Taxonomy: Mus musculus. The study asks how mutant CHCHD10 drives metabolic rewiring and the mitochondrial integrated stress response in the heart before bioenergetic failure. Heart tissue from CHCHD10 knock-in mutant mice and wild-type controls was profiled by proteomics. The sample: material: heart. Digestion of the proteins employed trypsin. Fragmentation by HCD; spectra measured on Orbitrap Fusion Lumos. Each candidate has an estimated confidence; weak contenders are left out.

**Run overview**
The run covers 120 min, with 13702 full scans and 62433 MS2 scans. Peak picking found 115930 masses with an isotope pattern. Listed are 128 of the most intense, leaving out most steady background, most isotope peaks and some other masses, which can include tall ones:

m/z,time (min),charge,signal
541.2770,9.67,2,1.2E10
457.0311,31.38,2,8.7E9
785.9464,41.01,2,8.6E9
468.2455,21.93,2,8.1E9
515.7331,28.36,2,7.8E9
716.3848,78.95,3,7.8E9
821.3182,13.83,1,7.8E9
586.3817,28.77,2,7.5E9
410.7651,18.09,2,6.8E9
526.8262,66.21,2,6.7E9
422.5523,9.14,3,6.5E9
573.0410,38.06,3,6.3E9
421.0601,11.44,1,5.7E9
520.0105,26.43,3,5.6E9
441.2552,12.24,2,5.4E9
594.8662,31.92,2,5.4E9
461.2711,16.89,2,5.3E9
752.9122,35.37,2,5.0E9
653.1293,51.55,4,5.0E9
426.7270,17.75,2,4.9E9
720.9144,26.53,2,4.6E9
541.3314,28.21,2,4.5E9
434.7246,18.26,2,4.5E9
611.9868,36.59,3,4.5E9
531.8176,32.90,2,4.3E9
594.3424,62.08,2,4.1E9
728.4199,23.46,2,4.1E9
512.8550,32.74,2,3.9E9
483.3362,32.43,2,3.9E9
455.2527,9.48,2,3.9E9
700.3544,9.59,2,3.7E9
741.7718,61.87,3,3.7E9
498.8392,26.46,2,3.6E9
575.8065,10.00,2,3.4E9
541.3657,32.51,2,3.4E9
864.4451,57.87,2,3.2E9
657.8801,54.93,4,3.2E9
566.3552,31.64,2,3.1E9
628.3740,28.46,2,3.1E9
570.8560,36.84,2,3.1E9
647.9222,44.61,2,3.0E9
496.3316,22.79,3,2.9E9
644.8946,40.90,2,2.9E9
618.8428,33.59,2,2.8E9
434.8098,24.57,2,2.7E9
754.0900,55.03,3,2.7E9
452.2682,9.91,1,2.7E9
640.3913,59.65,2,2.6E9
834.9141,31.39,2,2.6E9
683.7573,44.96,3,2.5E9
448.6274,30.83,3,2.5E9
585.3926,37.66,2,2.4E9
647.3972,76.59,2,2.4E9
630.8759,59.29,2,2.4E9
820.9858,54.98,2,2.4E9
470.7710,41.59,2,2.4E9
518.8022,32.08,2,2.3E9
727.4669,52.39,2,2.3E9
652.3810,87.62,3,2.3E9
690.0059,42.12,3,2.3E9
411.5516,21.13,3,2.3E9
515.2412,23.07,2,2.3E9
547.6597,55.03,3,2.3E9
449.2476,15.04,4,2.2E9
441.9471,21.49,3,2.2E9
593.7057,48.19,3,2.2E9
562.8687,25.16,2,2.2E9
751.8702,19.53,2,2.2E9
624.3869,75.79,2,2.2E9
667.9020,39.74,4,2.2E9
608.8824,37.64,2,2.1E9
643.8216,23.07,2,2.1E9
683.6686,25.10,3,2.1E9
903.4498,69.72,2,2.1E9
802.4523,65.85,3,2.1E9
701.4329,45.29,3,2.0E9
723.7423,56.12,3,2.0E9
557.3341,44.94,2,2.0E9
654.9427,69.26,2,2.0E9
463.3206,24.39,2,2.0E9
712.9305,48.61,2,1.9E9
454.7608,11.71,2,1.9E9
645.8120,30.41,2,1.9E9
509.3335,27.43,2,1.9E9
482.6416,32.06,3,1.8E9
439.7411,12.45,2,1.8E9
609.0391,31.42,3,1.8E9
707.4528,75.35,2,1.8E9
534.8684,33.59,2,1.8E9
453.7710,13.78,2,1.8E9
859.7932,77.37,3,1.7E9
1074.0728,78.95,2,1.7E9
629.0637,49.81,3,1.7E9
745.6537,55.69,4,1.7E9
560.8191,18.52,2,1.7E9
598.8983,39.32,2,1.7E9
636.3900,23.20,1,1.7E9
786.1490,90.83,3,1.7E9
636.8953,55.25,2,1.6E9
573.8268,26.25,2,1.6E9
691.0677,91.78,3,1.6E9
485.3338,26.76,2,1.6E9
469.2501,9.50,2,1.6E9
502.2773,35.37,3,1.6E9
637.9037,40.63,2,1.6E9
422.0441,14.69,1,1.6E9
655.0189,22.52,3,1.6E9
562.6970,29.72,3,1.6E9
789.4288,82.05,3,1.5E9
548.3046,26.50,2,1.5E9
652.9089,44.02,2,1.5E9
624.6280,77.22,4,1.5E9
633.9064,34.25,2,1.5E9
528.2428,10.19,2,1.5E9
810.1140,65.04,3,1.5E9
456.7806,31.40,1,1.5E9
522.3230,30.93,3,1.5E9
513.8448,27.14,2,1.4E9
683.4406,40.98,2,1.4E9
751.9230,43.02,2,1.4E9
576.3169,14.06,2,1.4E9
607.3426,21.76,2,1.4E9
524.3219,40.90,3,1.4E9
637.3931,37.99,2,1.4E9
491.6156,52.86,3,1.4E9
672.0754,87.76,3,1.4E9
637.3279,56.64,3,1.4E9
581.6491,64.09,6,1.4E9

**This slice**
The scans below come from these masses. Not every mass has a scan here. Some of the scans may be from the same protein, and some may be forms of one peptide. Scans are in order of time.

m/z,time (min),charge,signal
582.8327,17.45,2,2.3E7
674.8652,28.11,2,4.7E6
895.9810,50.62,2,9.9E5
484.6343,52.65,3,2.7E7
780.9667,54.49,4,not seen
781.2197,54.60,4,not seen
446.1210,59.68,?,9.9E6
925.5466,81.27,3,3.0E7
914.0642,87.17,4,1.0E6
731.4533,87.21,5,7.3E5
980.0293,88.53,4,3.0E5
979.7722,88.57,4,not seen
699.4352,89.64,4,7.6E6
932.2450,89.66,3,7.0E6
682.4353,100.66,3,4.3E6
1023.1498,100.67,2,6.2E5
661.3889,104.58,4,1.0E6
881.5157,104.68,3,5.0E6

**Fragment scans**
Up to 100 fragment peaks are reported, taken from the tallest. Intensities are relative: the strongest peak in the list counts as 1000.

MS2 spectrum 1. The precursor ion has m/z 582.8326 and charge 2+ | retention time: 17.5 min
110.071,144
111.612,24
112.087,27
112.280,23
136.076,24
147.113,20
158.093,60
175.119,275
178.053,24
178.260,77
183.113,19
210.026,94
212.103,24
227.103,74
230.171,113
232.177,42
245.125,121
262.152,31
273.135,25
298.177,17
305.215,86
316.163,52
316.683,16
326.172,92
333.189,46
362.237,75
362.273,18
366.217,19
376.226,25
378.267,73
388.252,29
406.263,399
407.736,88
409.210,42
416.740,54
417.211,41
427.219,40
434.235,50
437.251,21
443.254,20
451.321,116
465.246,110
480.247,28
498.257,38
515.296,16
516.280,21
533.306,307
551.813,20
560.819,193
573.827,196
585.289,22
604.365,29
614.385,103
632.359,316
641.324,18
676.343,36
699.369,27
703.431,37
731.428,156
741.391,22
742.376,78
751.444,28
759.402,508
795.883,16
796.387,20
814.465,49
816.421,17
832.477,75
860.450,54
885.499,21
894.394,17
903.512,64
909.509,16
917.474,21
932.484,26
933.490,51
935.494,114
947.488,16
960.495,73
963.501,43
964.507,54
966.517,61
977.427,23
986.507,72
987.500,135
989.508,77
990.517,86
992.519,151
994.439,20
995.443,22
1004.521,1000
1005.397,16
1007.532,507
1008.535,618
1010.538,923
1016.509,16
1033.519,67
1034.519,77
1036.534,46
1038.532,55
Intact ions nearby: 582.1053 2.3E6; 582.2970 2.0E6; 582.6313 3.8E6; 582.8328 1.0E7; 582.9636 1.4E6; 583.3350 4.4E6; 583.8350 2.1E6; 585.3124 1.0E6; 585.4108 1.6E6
Peak annotations: 759.402 is y7 | 406.263 is b1 | 632.359 is b3 | 533.306 is y5 | 175.119 is y1 | 573.827 is precursor-H2O++ | 731.428 is b4 | 245.125 is y2-NH3 | 326.172 is int. PEV | 305.215 is intact tag | 742.376 is y7-NH3 | 832.477 is b5 | 378.267 is a1 | 903.512 is b6 | 158.093 is y1-NH3 | 316.163 is y3-NH3 | 434.235 is y4 | 814.465 is b5-H2O | 333.189 is y3 | 417.211 is y4-NH3 | 427.219 is int. PEVT | 498.257 is int. PEVTA | 703.431 is a4 | 262.152 is y2 | 604.365 is a3 | 112.087 is imm(R-NH3) | 741.391 is y7-H2O | 585.289 is int. PEVTAS | 516.280 is y5-NH3 | 885.499 is b6-H2O | 515.296 is y5-H2O
Interpretation: (tmtpro)-TPEVTASR [99%]
Probable second peptide in the scan: (tmtpro)-C(cam)PNC(cam)GTHYK(tmtpro) [z=3] - 451.321 is y1 | 614.385 is y2 | 676.343 is b3 | 751.444 is y3 | 909.509 is y5 | 994.439 is b6

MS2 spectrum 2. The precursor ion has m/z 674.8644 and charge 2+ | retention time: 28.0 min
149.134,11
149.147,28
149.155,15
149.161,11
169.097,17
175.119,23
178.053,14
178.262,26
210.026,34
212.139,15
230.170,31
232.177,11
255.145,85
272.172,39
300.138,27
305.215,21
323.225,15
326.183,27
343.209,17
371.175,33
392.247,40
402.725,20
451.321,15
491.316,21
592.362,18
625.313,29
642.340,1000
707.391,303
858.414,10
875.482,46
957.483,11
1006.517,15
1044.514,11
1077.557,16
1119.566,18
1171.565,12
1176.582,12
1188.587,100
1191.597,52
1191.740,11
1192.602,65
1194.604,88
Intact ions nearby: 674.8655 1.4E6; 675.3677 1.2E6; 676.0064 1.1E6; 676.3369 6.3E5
Peak annotations: 642.340 is y6 | 707.391 is b4 | 255.145 is y2-NH3 | 875.482 is b6 | 392.247 is b1 | 272.172 is y2 | 371.175 is int. PAMA | 625.313 is y6-NH3 | 326.183 is y3-NH3 | 300.138 is int. PAM | 175.119 is y1 | 305.215 is intact tag | 491.316 is b2 | 592.362 is b3 | 169.097 is int. PA | 343.209 is y3 | 1077.557 is b8 | 1006.517 is b7 | 957.483 is y9 | 858.414 is y8
Interpretation: (tmtpro)-SVTDPAMAPR [99%]

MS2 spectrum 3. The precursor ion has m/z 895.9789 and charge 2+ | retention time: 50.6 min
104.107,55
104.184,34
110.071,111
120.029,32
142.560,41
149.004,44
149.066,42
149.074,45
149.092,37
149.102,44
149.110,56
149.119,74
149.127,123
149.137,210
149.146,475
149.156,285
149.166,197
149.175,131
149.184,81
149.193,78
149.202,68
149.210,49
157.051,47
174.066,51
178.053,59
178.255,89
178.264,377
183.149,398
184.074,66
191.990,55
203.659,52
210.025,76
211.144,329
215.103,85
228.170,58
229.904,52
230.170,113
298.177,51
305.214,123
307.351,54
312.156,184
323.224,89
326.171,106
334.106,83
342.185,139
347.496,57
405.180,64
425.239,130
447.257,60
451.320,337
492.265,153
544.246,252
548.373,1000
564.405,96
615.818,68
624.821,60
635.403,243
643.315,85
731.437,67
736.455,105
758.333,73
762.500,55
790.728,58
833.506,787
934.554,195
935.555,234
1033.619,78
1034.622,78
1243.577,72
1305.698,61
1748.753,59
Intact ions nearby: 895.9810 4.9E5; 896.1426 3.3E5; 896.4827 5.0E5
Peak annotations: 548.373 is y2 | 833.506 is y5 | 451.320 is y1 | 544.246 is int. PIMSD | 635.403 is y3 | 934.554 is y6 | 312.156 is b3 | 342.185 is int. PIM | 425.239 is b4 | 305.214 is intact tag | 326.171 is int. DPI | 736.455 is y4 | 215.103 is b2 | 643.315 is b6 | 334.106 is int. MSD | 1034.622 is y7 M+1 | 1033.619 is y7 | 758.333 is b7 | 1243.577 is b12 | 298.177 is int. VTP
Interpretation: VDPIMSDVTPTSPK(tmtpro) [99%]

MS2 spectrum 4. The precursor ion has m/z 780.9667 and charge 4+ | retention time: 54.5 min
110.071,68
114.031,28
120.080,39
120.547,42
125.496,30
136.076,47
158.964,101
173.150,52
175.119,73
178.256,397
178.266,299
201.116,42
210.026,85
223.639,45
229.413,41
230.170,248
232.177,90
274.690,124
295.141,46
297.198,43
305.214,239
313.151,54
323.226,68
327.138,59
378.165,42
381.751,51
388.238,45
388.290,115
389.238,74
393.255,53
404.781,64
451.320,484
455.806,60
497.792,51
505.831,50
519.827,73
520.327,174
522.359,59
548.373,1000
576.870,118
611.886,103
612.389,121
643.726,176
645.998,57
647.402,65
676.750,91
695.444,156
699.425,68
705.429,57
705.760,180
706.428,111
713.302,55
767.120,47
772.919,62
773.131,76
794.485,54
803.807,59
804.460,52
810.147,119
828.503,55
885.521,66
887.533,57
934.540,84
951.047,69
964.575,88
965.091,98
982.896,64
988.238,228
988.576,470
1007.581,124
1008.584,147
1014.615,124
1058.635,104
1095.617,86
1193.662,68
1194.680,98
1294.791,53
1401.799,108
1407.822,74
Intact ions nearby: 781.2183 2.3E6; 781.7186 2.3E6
Peak annotations: 548.373 is y2 | 451.320 is y1 | 305.214 is intact tag | 695.444 is y3 | 1008.584 is y6 M+1 | 1007.581 is y6 | 274.690 is y2++ | 612.389 is b6++ M+1 | 611.886 is b6++ | 964.575 is b10++ | 519.827 is b4++ | 1193.662 is y8 | 647.402 is b7++ | 404.781 is b2++ | 705.429 is b12+++ | 313.151 is int. PSQ | 295.141 is int. PSQ-H2O | 120.080 is imm(F)
Interpretation: (tmtpro)-K(tmtpro)ATEIAASK(tmtpro)DVSPSQFPK(tmtpro) [99%]

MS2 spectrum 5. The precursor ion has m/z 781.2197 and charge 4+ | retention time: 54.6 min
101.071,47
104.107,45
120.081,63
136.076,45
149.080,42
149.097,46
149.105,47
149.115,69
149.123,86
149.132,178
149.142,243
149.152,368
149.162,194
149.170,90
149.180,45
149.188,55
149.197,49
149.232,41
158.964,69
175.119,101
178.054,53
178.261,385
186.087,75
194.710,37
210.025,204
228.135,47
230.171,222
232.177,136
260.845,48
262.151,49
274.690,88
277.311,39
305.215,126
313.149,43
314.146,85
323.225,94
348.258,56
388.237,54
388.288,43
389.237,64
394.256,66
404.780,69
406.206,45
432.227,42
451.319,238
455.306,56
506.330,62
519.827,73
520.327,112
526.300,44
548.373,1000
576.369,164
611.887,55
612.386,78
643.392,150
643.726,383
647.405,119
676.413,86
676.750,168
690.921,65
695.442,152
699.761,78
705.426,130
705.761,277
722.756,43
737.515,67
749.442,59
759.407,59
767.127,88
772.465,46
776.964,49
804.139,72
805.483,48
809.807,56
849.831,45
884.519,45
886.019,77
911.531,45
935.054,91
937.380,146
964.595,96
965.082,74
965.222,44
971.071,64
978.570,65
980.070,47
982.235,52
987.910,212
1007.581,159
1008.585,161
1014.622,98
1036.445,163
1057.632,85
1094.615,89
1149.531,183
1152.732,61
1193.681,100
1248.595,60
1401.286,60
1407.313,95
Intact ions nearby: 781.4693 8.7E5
Peak annotations: 548.373 is y2 | 643.726 is b10+++ M+1 | 705.761 is b12+++ M+1 | 451.319 is y1 | 676.750 is b11+++ M+1 | 576.369 is b5++ | 1008.585 is y6 M+1 | 1007.581 is y6 | 695.442 is y3 | 643.392 is b10+++ | 705.426 is b12+++ | 305.215 is intact tag | 647.405 is b7++ | 520.327 is b4++ M+1 | 1193.681 is y8 | 964.595 is b10++ | 1094.615 is y7 | 274.690 is y2++ | 676.413 is b11+++ | 1057.632 is b12++ | 612.386 is b6++ M+1 | 519.827 is b4++ | 404.780 is b2++ | 737.515 is b1 | 690.921 is b8++ | 120.081 is imm(F) | 455.306 is b3++ | 611.887 is b6++ | 101.071 is imm(Q) | 313.149 is int. PSQ
Interpretation: (tmtpro)-K(tmtpro)ATEIAASK(tmtpro)DVSPSQFPK(tmtpro) at M+1 [99%]

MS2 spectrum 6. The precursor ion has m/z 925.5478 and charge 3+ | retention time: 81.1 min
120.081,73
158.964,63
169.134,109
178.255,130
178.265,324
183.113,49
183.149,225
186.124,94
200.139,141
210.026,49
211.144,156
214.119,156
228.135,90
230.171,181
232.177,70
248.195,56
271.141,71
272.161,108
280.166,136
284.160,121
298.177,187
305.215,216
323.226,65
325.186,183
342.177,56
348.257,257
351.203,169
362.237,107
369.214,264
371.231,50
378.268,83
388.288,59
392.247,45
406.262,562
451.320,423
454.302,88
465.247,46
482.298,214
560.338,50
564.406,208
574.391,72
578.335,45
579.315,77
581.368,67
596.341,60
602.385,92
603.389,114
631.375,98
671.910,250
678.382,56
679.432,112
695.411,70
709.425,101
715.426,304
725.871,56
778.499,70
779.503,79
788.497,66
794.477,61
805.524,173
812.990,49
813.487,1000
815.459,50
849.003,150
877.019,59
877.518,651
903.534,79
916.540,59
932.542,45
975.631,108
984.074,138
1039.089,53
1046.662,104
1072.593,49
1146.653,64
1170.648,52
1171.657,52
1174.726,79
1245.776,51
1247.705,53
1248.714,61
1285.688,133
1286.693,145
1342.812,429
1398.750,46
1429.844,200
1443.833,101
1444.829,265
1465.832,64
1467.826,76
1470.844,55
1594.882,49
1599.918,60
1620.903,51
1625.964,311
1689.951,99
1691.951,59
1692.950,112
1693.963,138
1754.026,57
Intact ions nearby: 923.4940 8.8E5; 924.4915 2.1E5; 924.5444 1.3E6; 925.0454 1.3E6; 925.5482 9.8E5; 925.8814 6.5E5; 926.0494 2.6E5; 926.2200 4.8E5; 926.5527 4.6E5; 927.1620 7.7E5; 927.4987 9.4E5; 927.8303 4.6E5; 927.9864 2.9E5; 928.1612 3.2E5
Peak annotations: 813.487 is y13++ | 877.518 is y15++ | 1342.812 is y10 | 451.320 is y1 | 1625.964 is y13 | 715.426 is y11++ | 369.214 is int. PISA | 671.910 is y10++ | 305.215 is intact tag | 482.298 is int. PISAL | 1429.844 is y11 | 298.177 is int. PIS | 325.186 is b3 | 805.524 is y4 | 849.003 is y14++ | 200.139 is a2 | 984.074 is y17++ | 280.166 is int. PIS-H2O | 284.160 is int. PVS | 272.161 is int. ISA | 975.631 is y6 | 1046.662 is y7 | 709.425 is b7 | 228.135 is b2 | 1174.726 is y8 | 579.315 is b6-NH3 | 271.141 is int. NVG | 581.368 is int. PISALV | 788.497 is y4-NH3 | 596.341 is b6 | 1754.026 is y15 | 342.177 is int. NVGA | 371.231 is int. SALV | 578.335 is b6-H2O
Interpretation: NLPISALVNVGAPVSPAQAGLPTRK(tmtpro) [99%]

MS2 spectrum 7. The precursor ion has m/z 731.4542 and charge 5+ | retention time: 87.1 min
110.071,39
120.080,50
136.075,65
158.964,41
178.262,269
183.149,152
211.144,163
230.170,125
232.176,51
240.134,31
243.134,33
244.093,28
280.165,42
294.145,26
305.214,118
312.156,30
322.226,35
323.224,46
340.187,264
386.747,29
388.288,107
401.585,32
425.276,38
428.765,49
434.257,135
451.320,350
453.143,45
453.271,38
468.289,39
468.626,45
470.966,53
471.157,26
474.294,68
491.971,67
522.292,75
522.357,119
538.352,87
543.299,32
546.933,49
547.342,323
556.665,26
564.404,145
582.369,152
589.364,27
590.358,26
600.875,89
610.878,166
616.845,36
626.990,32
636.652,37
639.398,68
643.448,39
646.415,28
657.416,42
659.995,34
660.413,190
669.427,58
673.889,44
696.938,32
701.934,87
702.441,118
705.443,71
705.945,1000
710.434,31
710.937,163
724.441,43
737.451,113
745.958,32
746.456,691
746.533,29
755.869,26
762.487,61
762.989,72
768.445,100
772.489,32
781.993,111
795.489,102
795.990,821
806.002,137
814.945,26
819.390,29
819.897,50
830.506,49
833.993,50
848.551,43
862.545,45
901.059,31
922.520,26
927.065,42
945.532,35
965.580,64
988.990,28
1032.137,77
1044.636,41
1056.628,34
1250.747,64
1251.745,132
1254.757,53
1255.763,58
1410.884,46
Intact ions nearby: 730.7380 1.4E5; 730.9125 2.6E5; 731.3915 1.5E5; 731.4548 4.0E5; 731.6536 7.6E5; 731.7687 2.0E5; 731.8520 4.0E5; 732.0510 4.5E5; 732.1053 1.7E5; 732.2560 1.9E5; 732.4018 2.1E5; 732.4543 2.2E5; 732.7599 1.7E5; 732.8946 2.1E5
Peak annotations: 705.945 is y7++ | 795.990 is b10++ | 746.456 is b9++ | 451.320 is y1 | 547.342 is b2 | 340.187 is int. PLE | 660.413 is b7++ | 610.878 is b6++ | 710.937 is b8++ | 211.144 is int. IP | 183.149 is int. IP-CO | 582.369 is b5++ | 806.002 is y9++ | 434.257 is b1 | 305.214 is intact tag | 702.441 is b8-H2O++ M+1 | 737.451 is b9-H2O++ | 768.445 is y4 | 600.875 is y5++ | 538.352 is y2 | 701.934 is b8-H2O++ | 1032.137 is y13++ | 762.989 is y8++ M+1 | 639.398 is y3 | 965.580 is b13++ | 762.487 is y8++ | 470.966 is y7+++ | 1410.884 is y7 | 862.545 is y10++ | 657.416 is y6++ | 927.065 is y11++ | 643.448 is int. PLK(tmtpro) | 453.271 is int. PLEI | 1056.628 is b15-H2O++ | 243.134 is int. LE | 772.489 is int. PLK(tmtpro)E | 696.938 is y7-H2O++ | 901.059 is b12++
Interpretation: (tmtpro)-EIPSK(tmtpro)GVTAVPLEISLPLK(tmtpro)ETSK(tmtpro) [99%]

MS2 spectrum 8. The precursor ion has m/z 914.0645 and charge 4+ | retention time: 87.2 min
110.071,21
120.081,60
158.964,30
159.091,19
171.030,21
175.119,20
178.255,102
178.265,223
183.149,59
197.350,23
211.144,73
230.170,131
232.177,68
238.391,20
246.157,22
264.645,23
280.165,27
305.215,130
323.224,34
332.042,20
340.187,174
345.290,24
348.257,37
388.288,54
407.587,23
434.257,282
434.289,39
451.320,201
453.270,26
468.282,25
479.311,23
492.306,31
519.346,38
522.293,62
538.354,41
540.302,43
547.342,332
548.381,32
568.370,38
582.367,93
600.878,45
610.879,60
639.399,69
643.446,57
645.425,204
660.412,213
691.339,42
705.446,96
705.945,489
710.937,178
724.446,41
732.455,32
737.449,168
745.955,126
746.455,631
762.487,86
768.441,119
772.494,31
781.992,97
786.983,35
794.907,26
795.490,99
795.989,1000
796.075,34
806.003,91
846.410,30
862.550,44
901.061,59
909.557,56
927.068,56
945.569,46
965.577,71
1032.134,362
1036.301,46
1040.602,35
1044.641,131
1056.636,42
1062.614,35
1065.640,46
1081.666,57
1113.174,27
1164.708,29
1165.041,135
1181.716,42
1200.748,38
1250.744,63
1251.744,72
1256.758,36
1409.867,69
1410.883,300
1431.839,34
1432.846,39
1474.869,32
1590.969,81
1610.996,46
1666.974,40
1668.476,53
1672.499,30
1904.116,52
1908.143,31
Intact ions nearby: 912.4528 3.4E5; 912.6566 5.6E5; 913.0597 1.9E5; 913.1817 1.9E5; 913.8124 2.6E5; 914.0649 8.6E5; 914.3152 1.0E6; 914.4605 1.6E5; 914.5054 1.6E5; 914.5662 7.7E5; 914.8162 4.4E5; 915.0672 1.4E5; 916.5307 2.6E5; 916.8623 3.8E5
The same neutral mass as scan 7, at another charge and at about the same time. The peaks in common include scan 7's y5++, y7, y7++, y8++, y9++, y10++, y11++ and y13++.
Peak annotations: 795.989 is b10++ | 746.455 is b9++ | 705.945 is y7++ | 1032.134 is y13++ | 547.342 is b2 | 1410.883 is y7 | 434.257 is b1 | 660.412 is b7++ | 451.320 is y1 | 710.937 is b8++ | 340.187 is int. PLE | 737.449 is b9-H2O++ | 305.215 is intact tag | 768.441 is y4 | 582.367 is b5++ | 806.003 is y9++ | 762.487 is y8++ | 1590.969 is b10 | 211.144 is int. IP | 965.577 is b13++ | 639.399 is y3 | 610.879 is b6++ | 183.149 is int. IP-CO | 901.061 is b12++ | 1081.666 is y14++ | 643.446 is int. PLK(tmtpro) | 927.068 is y11++ | 909.557 is precursor-H2O++++ | 1065.640 is b15++ | 1036.301 is y21+++ | 1610.996 is y9 | 600.878 is y5++ | 862.550 is y10++ | 540.302 is int. PLEIS | 1056.636 is b15-H2O++ | 538.354 is y2 | 1200.748 is y5 | 519.346 is a2 | 786.983 is b10-H2O++ | 1474.869 is b9-NH3 | 772.494 is int. PLK(tmtpro)E | 1113.174 is b16-H2O++ | 453.270 is int. PLEI
Interpretation: (tmtpro)-EIPSK(tmtpro)GVTAVPLEISLPLK(tmtpro)ETSK(tmtpro) [99%]

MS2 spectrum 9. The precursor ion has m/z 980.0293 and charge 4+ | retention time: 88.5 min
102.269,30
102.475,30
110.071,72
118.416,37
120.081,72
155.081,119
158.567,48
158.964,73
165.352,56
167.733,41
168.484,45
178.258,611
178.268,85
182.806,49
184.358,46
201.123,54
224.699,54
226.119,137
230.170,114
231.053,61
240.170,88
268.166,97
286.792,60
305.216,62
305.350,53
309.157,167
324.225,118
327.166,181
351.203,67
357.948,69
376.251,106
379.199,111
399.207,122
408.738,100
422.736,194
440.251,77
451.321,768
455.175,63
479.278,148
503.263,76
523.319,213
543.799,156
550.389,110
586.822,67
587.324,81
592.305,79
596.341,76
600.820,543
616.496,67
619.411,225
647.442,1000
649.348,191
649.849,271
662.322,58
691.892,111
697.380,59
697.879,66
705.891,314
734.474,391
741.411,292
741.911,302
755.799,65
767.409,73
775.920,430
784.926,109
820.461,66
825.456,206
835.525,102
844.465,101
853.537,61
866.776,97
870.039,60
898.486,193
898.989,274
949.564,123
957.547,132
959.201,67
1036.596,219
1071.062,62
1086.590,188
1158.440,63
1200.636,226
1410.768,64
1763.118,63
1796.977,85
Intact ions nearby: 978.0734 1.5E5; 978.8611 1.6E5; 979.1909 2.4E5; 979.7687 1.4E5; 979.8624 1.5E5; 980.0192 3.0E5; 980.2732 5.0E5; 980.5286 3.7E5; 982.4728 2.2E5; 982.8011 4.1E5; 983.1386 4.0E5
Peak annotations: 647.442 is y3 | 451.321 is y1 | 600.820 is b8++ | 775.920 is b12-H2O++ | 734.474 is y4 | 705.891 is b10++ | 741.911 is b11++ M+1 | 741.411 is b11++ | 898.989 is b14++ M+1 | 649.849 is b9++ M+1 | 1200.636 is b8 | 1036.596 is y7 | 523.319 is b2 | 825.456 is b13-H2O++ | 422.736 is b5++ | 898.486 is b14++ | 649.348 is b9++ | 1086.590 is b7 | 327.166 is int. PQT | 309.157 is int. PQT-H2O | 543.799 is b7++ | 479.278 is b6++ | 226.119 is int. QP | 957.547 is b6 | 949.564 is y6 | 399.207 is int. PGLM | 155.081 is int. PG | 324.225 is y3++ | 550.389 is y2 | 784.926 is b12++ | 376.251 is b1 | 835.525 is y5 | 844.465 is b5 | 268.166 is int. PGL | 592.305 is b8-NH3++ | 440.251 is int. PQTL | 596.341 is int. PLASVQ | 120.081 is imm(F) | 110.071 is imm(H) | 697.879 is b10-NH3++ M+1 | 1410.768 is b10 | 305.216 is intact tag | 697.380 is b10-NH3++ | 201.123 is int. LS
Interpretation: (tmtpro)-AFPSHLENPLASVQPGLMSC(cam)PQTLSNTSPVK(tmtpro) at M+1 [85%]

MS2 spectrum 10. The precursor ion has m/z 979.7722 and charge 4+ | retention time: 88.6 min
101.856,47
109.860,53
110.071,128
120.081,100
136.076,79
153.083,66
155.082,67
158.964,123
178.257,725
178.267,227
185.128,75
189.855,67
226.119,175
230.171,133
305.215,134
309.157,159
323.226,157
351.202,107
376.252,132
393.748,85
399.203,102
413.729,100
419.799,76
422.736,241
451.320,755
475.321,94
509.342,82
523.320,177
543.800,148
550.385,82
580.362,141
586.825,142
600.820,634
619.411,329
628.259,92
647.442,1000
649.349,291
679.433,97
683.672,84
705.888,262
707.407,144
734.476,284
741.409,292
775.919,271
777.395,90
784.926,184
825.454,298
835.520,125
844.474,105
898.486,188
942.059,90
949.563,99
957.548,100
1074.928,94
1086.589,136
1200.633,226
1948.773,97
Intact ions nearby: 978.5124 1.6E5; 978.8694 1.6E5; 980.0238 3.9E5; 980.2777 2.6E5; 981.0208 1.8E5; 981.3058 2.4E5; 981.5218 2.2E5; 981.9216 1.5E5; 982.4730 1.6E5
Peak annotations: 647.442 is y3 | 451.320 is y1 | 600.820 is b8++ | 825.454 is b13-H2O++ | 741.409 is b11++ | 649.349 is b9++ | 734.476 is y4 | 775.919 is b12-H2O++ | 705.888 is b10++ | 422.736 is b5++ | 1200.633 is b8 | 898.486 is b14++ | 784.926 is b12++ | 523.320 is b2 | 226.119 is int. QP | 543.800 is b7++ | 707.407 is b4 | 1086.589 is b7 | 305.215 is intact tag | 376.252 is b1 | 110.071 is imm(H) | 835.520 is y5 | 399.203 is int. PGLM | 120.081 is imm(F) | 413.729 is b5-H2O++ | 957.548 is b6 | 949.563 is y6 | 550.385 is y2 | 185.128 is int. LA | 155.082 is int. PG
Interpretation: (tmtpro)-AFPSHLENPLASVQPGLMSC(cam)PQTLSNTSPVK(tmtpro) [99%]

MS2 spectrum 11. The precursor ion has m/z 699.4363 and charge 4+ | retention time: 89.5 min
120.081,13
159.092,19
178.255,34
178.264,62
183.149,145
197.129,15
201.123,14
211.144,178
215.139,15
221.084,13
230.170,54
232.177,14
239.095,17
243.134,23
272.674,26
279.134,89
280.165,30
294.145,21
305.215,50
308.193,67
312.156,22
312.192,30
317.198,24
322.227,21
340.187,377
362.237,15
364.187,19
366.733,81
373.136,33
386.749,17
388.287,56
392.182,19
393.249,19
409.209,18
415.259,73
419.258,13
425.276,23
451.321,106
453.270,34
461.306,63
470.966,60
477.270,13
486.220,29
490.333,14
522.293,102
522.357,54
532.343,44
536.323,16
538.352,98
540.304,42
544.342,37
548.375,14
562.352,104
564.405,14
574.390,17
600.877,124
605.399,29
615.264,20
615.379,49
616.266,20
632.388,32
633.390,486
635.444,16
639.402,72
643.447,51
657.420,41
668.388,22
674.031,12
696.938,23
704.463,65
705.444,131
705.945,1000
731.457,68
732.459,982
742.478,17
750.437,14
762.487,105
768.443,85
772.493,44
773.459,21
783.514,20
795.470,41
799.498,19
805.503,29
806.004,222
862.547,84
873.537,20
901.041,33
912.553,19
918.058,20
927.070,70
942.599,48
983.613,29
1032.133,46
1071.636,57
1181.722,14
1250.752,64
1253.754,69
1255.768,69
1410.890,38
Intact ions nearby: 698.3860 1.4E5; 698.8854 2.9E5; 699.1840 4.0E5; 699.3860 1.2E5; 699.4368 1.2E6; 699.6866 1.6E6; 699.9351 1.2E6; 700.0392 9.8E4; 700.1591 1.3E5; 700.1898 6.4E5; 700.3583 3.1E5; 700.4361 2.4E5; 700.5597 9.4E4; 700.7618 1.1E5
Relative to scan 8, the neutral mass is about 858.51 Da lighter. Recurring here: that scan's y5++, y7, y7++, y8++, y9++, y10++, y11++ and y13++. Shifted by that mass: that scan's b10 to 732.459 (b5 here).
Peak annotations: 705.945 is y7++ | 732.459 is b5 | 633.390 is b4 | 340.187 is int. PLE | 806.004 is y9++ | 211.144 is int. PL | 183.149 is int. PL-CO | 600.877 is y5++ | 451.321 is y1 | 762.487 is y8++ | 562.352 is b3 | 538.352 is y2 | 768.443 is y4 | 862.547 is y10++ | 639.402 is y3 | 927.070 is y11++ | 1253.754 is b10-H2O | 704.463 is a5 | 461.306 is b2 | 470.966 is y7+++ | 1071.636 is b8 | 643.447 is int. PLK(tmtpro) | 305.215 is intact tag | 615.379 is b4-H2O | 942.599 is b7 | 1032.133 is y13++ | 772.493 is int. PLK(tmtpro)E | 540.304 is int. PLEIS | 657.420 is y6++ | 1410.890 is y7 | 544.342 is b3-H2O | 453.270 is int. PLEI | 605.399 is a4 | 983.613 is y12++ | 243.134 is int. LE | 696.938 is y7-H2O++ | 918.058 is y11-H2O++ | 873.537 is int. PLK(tmtpro)ET | 362.237 is b1 | 215.139 is int. LE-CO | 197.129 is int. VP | 201.123 is int. VT | 750.437 is y4-H2O
Interpretation: (tmtpro)-GVTAVPLEISLPLK(tmtpro)ETSK(tmtpro) [99%]

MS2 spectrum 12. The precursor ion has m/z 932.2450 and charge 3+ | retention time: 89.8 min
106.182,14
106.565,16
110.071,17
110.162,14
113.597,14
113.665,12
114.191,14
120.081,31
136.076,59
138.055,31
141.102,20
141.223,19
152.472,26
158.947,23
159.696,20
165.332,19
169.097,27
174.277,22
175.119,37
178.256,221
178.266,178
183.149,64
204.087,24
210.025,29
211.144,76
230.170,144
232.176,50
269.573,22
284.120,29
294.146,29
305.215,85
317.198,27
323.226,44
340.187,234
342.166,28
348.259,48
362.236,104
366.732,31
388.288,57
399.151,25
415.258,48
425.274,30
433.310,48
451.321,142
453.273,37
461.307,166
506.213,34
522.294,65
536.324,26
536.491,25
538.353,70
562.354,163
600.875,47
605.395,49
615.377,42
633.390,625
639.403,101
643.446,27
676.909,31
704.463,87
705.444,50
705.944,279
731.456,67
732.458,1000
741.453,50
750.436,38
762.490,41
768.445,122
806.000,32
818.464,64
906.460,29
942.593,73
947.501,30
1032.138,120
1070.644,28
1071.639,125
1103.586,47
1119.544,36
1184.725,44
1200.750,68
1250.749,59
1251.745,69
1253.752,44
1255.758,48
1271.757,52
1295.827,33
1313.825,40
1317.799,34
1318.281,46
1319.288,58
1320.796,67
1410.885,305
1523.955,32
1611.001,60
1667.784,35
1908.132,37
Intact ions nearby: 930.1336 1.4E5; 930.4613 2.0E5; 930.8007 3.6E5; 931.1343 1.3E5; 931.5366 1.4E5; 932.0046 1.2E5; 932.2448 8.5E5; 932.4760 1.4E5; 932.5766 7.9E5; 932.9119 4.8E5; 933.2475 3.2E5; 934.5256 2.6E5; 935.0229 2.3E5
The same neutral mass as scan 11, in a different charge state and at about the same time. Shared peaks include that scan's y3, y4, y5++, y7, y7++, y8++, y9++ and y13++.
Peak annotations: 732.458 is b5 | 633.390 is b4 | 1410.885 is y7 | 705.944 is y7++ | 340.187 is int. PLE | 461.307 is b2 | 562.354 is b3 | 451.321 is y1 | 1071.639 is b8 | 768.445 is y4 | 1032.138 is y13++ | 362.236 is b1 | 639.403 is y3 | 704.463 is a5 | 305.215 is intact tag | 211.144 is int. PL | 942.593 is b7 | 538.353 is y2 | 1200.750 is y5 | 183.149 is int. PL-CO | 1611.001 is y9 | 1271.757 is b10 | 605.395 is a4 | 433.310 is a2 | 600.875 is y5++ | 1184.725 is b9 | 1253.752 is b10-H2O | 615.377 is b4-H2O | 762.490 is y8++ | 1313.825 is y6 | 750.436 is y4-H2O | 453.273 is int. PLEI | 1295.827 is y6-H2O | 806.000 is y9++ | 1523.955 is y8 | 643.446 is int. PLK(tmtpro)
Interpretation: (tmtpro)-GVTAVPLEISLPLK(tmtpro)ETSK(tmtpro) [99%]

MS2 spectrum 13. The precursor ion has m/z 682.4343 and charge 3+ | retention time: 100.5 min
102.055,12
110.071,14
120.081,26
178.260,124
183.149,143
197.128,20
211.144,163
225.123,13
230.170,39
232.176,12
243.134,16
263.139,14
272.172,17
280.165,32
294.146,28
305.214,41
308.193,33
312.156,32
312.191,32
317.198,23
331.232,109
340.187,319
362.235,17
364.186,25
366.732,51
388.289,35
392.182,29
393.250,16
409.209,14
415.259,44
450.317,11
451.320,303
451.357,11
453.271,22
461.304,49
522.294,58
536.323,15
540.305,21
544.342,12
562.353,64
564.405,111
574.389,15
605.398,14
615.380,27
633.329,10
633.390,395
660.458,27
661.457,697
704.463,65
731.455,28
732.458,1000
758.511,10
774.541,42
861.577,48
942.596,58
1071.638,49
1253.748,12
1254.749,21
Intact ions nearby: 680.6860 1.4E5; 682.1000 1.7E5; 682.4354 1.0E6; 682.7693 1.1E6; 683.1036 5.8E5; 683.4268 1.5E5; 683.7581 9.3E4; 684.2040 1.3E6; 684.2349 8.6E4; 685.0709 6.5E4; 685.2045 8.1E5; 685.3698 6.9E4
Compared with scan 12, this peptide measures about 749.43 Da lighter. Recurring here: scan 12's b1, b2, b3, b4, b5, b7, b8 and y1. Shifted by that mass, divided by the ion's charge: that scan's y6 to 564.405 (y2 here), y7 to 661.457 (y3 here), y7++ to 331.232 (y3++ here), y8 to 774.541 (y4 here), y9 to 861.577 (y5 here).
Peak annotations: 732.458 is b5 | 661.457 is y3 | 633.390 is b4 | 340.187 is int. PLE | 451.320 is y1 | 211.144 is int. PL | 183.149 is int. PL-CO | 564.405 is y2 | 331.232 is y3++ | 704.463 is a5 | 562.353 is b3 | 942.596 is b7 | 1071.638 is b8 | 461.304 is b2 | 861.577 is y5 | 774.541 is y4 | 305.214 is intact tag | 615.380 is b4-H2O | 453.271 is int. PLEI | 540.305 is int. PLEIS | 197.128 is int. VP | 362.235 is b1 | 243.134 is int. LE | 605.398 is a4 | 225.123 is int. LE-H2O | 1253.748 is b10-H2O | 544.342 is b3-H2O | 102.055 is imm(E)
Interpretation: (tmtpro)-GVTAVPLEISLPLK(tmtpro) [99%]

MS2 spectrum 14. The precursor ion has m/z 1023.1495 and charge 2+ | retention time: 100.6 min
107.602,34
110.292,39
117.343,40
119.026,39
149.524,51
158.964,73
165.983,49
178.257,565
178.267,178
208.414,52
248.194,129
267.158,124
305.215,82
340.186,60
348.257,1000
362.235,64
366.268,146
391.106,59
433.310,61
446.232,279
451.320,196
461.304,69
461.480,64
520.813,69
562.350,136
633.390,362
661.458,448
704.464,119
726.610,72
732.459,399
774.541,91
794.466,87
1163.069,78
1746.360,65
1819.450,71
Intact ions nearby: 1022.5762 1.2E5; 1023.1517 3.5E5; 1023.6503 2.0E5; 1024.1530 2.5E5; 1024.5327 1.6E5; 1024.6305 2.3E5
Same neutral mass as scan 13, at another charge and at about the same time. Recurring here: that scan's b1, b2, b3, b4, b5, y1, y3 and y4.
Peak annotations: 661.458 is y3 | 732.459 is b5 | 633.390 is b4 | 451.320 is y1 | 562.350 is b3 | 704.464 is a5 | 774.541 is y4 | 305.215 is intact tag | 461.304 is b2 | 362.235 is b1 | 433.310 is a2 | 340.186 is int. PLE
Interpretation: (tmtpro)-GVTAVPLEISLPLK(tmtpro) [99%]

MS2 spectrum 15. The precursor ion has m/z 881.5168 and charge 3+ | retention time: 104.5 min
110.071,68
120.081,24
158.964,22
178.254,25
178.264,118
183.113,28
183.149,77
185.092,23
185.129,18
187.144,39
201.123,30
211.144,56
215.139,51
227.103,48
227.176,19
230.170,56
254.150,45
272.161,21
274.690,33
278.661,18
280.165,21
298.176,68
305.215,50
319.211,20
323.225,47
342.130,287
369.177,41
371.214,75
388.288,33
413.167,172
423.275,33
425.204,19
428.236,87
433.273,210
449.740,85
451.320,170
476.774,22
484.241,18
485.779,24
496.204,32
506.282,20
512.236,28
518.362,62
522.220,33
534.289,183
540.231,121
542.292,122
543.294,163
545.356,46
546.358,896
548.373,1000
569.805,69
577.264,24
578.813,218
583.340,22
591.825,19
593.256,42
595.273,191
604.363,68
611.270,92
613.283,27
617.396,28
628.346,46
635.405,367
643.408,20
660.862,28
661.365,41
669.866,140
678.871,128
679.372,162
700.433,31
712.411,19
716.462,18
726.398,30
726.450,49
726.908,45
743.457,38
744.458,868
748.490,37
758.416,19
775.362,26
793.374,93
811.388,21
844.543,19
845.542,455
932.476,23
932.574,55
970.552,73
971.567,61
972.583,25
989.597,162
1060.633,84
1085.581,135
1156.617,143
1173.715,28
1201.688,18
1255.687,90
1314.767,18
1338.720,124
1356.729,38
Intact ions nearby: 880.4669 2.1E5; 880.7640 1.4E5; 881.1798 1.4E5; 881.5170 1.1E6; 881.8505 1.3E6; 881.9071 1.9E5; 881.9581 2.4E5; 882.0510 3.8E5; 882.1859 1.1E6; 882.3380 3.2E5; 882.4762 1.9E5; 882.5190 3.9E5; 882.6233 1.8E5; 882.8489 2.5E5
Peak annotations: 548.373 is y2 | 546.358 is b2 | 744.458 is b4 | 845.542 is y5 | 635.405 is y3 | 342.130 is int. PED | 433.273 is b1 | 413.167 is int. PEDA | 451.320 is y1 | 989.597 is y7 | 1156.617 is b8 | 1085.581 is b7 | 1338.720 is b10-H2O | 540.231 is int. PTPED | 611.270 is int. PTPEDA | 1255.687 is b9 | 1060.633 is y8 | 183.149 is int. IP-CO | 970.552 is b6 | 298.176 is int. SPL | 518.362 is a2 | 211.144 is int. IP | 932.574 is y6 | 215.139 is int. TI | 305.215 is intact tag | 726.450 is b4-H2O | 227.103 is int. PE | 254.150 is int. AVT-H2O | 187.144 is int. TI-CO | 1356.729 is b10 | 748.490 is y4 | 274.690 is y2++ | 423.275 is y5++ | 201.123 is int. VT | 617.396 is y3-H2O | 1173.715 is y9 | 183.113 is int. VT-H2O | 512.236 is int. PEDAV | 613.283 is int. PEDAVT | 185.092 is int. SP | 272.161 is int. AVT | 280.165 is int. SPL-H2O | 643.408 is b3 | 425.204 is int. PTPE | 227.176 is int. IL | 716.462 is a4 | 185.129 is int. LA
Interpretation: (tmtpro)-QIPTPEDAVTILAGSPLSPK(tmtpro) [99%]

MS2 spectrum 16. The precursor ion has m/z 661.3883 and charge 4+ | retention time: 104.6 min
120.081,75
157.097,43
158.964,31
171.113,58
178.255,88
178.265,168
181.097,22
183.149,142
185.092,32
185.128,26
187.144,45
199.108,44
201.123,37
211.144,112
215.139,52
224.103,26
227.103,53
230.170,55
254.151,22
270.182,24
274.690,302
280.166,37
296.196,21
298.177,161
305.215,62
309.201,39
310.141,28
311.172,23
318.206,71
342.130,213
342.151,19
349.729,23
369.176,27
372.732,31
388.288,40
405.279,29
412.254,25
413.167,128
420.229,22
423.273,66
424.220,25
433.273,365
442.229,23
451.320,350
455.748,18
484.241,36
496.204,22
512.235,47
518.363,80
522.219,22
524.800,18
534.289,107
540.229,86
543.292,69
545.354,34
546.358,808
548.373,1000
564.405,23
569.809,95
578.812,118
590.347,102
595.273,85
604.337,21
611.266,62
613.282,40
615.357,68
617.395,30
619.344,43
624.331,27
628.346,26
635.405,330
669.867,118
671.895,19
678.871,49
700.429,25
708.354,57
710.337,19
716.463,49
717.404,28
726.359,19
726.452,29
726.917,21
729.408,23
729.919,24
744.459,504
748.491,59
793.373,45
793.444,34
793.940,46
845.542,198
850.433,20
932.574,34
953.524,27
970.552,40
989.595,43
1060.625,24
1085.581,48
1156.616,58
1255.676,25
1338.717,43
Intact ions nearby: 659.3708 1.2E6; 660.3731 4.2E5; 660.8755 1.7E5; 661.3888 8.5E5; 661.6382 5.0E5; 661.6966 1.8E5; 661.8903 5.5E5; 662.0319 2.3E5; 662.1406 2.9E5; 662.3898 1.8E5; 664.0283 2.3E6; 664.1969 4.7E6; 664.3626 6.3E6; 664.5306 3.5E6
Same neutral mass as scan 15, in a different charge state and at about the same time. The peaks in common include that scan's y2++, y3, y4, y5, y5++, y6, y7 and y8.
Peak annotations: 548.373 is y2 | 546.358 is b2 | 744.459 is b4 | 433.273 is b1 | 451.320 is y1 | 635.405 is y3 | 274.690 is y2++ | 342.130 is int. PED | 845.542 is y5 | 298.177 is int. SPL | 183.149 is int. IP-CO | 413.167 is int. PEDA | 211.144 is int. IP | 540.229 is int. PTPED | 518.363 is a2 | 318.206 is y3++ | 423.273 is y5++ | 611.266 is int. PTPEDA | 305.215 is intact tag | 748.491 is y4 | 171.113 is int. AV | 1156.616 is b8 | 227.103 is int. PE | 215.139 is int. TI | 716.463 is a4 | 1085.581 is b7 | 512.235 is int. PEDAV | 187.144 is int. TI-CO | 199.108 is int. PT | 989.595 is y7 | 1338.717 is b10-H2O | 157.097 is int. SP-CO | 613.282 is int. PEDAVT | 970.552 is b6 | 309.201 is y3-H2O++ | 201.123 is int. VT | 280.166 is int. SPL-H2O | 932.574 is y6 | 185.092 is int. SP | 617.395 is y3-H2O | 405.279 is a1 | 726.452 is b4-H2O | 953.524 is b6-NH3 | 185.128 is int. LA | 1255.676 is b9 | 1060.625 is y8 | 181.097 is int. PT-H2O
Interpretation: (tmtpro)-QIPTPEDAVTILAGSPLSPK(tmtpro) [99%]

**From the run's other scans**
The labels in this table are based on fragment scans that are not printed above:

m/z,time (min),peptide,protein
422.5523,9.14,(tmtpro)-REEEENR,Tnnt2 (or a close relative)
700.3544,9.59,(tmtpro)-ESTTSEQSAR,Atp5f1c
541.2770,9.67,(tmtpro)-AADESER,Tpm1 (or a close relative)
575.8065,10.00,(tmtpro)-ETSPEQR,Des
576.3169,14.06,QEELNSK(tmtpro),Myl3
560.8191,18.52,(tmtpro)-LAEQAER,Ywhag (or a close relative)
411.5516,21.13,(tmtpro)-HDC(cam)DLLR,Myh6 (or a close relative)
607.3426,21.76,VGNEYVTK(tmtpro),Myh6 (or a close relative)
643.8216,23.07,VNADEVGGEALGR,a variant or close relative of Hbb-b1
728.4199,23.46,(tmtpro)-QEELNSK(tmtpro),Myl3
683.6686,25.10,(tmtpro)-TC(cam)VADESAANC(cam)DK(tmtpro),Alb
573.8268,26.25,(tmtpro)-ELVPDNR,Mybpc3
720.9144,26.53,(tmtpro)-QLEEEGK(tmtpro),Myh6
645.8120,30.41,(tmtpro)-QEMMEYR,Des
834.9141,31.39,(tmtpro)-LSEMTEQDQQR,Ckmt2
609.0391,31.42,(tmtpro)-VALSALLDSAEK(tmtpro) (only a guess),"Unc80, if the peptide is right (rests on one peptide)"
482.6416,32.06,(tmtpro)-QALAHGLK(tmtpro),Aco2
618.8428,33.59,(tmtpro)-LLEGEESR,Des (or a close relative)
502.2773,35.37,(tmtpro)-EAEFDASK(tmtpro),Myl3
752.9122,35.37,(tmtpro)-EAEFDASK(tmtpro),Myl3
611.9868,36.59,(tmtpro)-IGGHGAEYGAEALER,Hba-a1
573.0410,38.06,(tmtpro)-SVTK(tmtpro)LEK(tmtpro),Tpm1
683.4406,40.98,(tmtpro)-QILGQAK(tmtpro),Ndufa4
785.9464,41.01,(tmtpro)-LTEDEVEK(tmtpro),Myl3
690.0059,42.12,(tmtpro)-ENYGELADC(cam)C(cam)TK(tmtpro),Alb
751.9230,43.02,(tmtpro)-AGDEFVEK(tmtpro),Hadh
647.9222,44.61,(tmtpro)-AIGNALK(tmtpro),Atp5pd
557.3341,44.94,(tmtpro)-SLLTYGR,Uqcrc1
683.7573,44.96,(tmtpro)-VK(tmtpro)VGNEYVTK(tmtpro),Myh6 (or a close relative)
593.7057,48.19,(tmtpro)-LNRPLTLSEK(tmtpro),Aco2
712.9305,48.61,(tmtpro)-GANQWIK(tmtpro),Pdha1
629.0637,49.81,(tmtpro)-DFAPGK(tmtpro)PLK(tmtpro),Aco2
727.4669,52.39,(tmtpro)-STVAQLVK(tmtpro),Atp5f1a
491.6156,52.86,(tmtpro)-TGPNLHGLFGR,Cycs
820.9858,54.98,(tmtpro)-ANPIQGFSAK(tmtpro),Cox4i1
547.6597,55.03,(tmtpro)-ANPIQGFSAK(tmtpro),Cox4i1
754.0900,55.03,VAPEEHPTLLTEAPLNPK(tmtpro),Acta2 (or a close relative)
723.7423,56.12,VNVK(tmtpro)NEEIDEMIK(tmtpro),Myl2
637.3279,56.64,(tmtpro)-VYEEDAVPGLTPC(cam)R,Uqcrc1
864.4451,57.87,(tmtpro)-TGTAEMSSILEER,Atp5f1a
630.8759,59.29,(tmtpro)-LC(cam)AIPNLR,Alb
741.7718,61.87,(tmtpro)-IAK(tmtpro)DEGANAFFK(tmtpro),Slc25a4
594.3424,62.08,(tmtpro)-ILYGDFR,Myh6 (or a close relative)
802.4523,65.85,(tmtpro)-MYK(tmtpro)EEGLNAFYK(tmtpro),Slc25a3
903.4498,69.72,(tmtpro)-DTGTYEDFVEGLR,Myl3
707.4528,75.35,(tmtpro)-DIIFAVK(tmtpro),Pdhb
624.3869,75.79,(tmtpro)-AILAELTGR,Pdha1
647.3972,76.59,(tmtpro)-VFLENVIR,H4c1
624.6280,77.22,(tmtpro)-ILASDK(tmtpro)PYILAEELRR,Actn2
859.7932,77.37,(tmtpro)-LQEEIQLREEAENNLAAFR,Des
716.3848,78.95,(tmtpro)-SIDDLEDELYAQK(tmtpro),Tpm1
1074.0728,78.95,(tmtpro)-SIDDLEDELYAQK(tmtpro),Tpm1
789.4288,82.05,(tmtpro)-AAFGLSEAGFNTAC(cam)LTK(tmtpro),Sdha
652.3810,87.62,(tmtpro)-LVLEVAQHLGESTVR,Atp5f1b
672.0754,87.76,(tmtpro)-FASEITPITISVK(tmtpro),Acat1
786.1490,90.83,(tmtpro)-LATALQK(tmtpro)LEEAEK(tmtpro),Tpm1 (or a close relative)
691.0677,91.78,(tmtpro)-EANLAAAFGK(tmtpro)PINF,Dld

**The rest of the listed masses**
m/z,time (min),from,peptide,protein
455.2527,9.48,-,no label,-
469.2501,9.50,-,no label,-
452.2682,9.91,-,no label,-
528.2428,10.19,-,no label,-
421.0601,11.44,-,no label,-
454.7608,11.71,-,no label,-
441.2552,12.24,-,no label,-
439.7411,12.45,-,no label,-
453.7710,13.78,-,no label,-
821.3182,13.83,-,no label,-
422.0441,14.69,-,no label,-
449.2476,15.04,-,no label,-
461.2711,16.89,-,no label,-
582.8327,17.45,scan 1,(tmtpro)-TPEVTASR,Naca
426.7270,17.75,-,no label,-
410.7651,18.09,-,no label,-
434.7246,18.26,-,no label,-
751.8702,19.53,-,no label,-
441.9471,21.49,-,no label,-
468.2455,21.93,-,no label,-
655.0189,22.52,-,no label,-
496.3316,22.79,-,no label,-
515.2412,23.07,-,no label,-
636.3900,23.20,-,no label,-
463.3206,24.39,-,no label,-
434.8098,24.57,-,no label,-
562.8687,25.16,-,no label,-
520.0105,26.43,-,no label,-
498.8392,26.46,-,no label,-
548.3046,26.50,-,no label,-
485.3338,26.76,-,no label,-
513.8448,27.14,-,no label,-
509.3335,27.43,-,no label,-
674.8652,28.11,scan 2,(tmtpro)-SVTDPAMAPR,Naca
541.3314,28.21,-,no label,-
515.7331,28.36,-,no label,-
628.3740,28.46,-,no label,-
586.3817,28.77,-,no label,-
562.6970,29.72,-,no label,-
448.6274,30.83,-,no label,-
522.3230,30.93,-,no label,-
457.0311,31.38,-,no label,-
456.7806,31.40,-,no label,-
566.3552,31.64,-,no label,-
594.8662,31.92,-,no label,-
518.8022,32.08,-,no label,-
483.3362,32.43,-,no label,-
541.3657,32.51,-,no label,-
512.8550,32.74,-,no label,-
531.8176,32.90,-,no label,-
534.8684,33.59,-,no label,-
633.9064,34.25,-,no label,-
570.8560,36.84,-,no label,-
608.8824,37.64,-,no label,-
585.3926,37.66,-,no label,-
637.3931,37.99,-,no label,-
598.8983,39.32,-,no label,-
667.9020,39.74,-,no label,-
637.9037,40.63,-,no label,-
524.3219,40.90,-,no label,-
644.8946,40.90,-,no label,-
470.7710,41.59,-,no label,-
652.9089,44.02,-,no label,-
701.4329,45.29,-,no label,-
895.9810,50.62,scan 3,VDPIMSDVTPTSPK(tmtpro),Naca
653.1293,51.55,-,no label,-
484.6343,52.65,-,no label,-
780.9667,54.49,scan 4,(tmtpro)-K(tmtpro)ATEIAASK(tmtpro)DVSPSQFPK(tmtpro),Naca
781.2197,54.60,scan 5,(tmtpro)-K(tmtpro)ATEIAASK(tmtpro)DVSPSQFPK(tmtpro) at M+1,Naca
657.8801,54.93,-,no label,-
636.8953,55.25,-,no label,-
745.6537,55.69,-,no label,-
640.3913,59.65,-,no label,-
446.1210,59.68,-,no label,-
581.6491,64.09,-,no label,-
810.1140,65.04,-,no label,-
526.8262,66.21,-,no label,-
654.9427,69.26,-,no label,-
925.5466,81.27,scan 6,NLPISALVNVGAPVSPAQAGLPTRK(tmtpro),Naca
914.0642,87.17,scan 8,(tmtpro)-EIPSK(tmtpro)GVTAVPLEISLPLK(tmtpro)ETSK(tmtpro),Naca
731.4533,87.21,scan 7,(tmtpro)-EIPSK(tmtpro)GVTAVPLEISLPLK(tmtpro)ETSK(tmtpro),Naca
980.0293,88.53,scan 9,(tmtpro)-AFPSHLENPLASVQPGLMSC(cam)PQTLSNTSPVK(tmtpro) at M+1,Naca
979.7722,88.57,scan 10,(tmtpro)-AFPSHLENPLASVQPGLMSC(cam)PQTLSNTSPVK(tmtpro),Naca
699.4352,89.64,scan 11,(tmtpro)-GVTAVPLEISLPLK(tmtpro)ETSK(tmtpro),Naca
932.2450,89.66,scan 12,(tmtpro)-GVTAVPLEISLPLK(tmtpro)ETSK(tmtpro),Naca
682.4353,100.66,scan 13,(tmtpro)-GVTAVPLEISLPLK(tmtpro),Naca
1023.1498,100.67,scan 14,(tmtpro)-GVTAVPLEISLPLK(tmtpro),Naca
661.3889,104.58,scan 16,(tmtpro)-QIPTPEDAVTILAGSPLSPK(tmtpro),Naca
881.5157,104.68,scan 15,(tmtpro)-QIPTPEDAVTILAGSPLSPK(tmtpro),Naca

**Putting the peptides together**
- Scans 1, 2, 3, 4, 5, 6, 7, 8, 9, 10, 11, 12, 13, 14, 15 and 16: 10 peptides of Nascent polypeptide-associated complex subunit alpha, muscle-specific form (Naca, P70670). These scans cover residues 205-235, 480-504, 588-597, 794-801, 811-824, 918-935, 1041-1063 and 1160-1179 of its 2187 residues.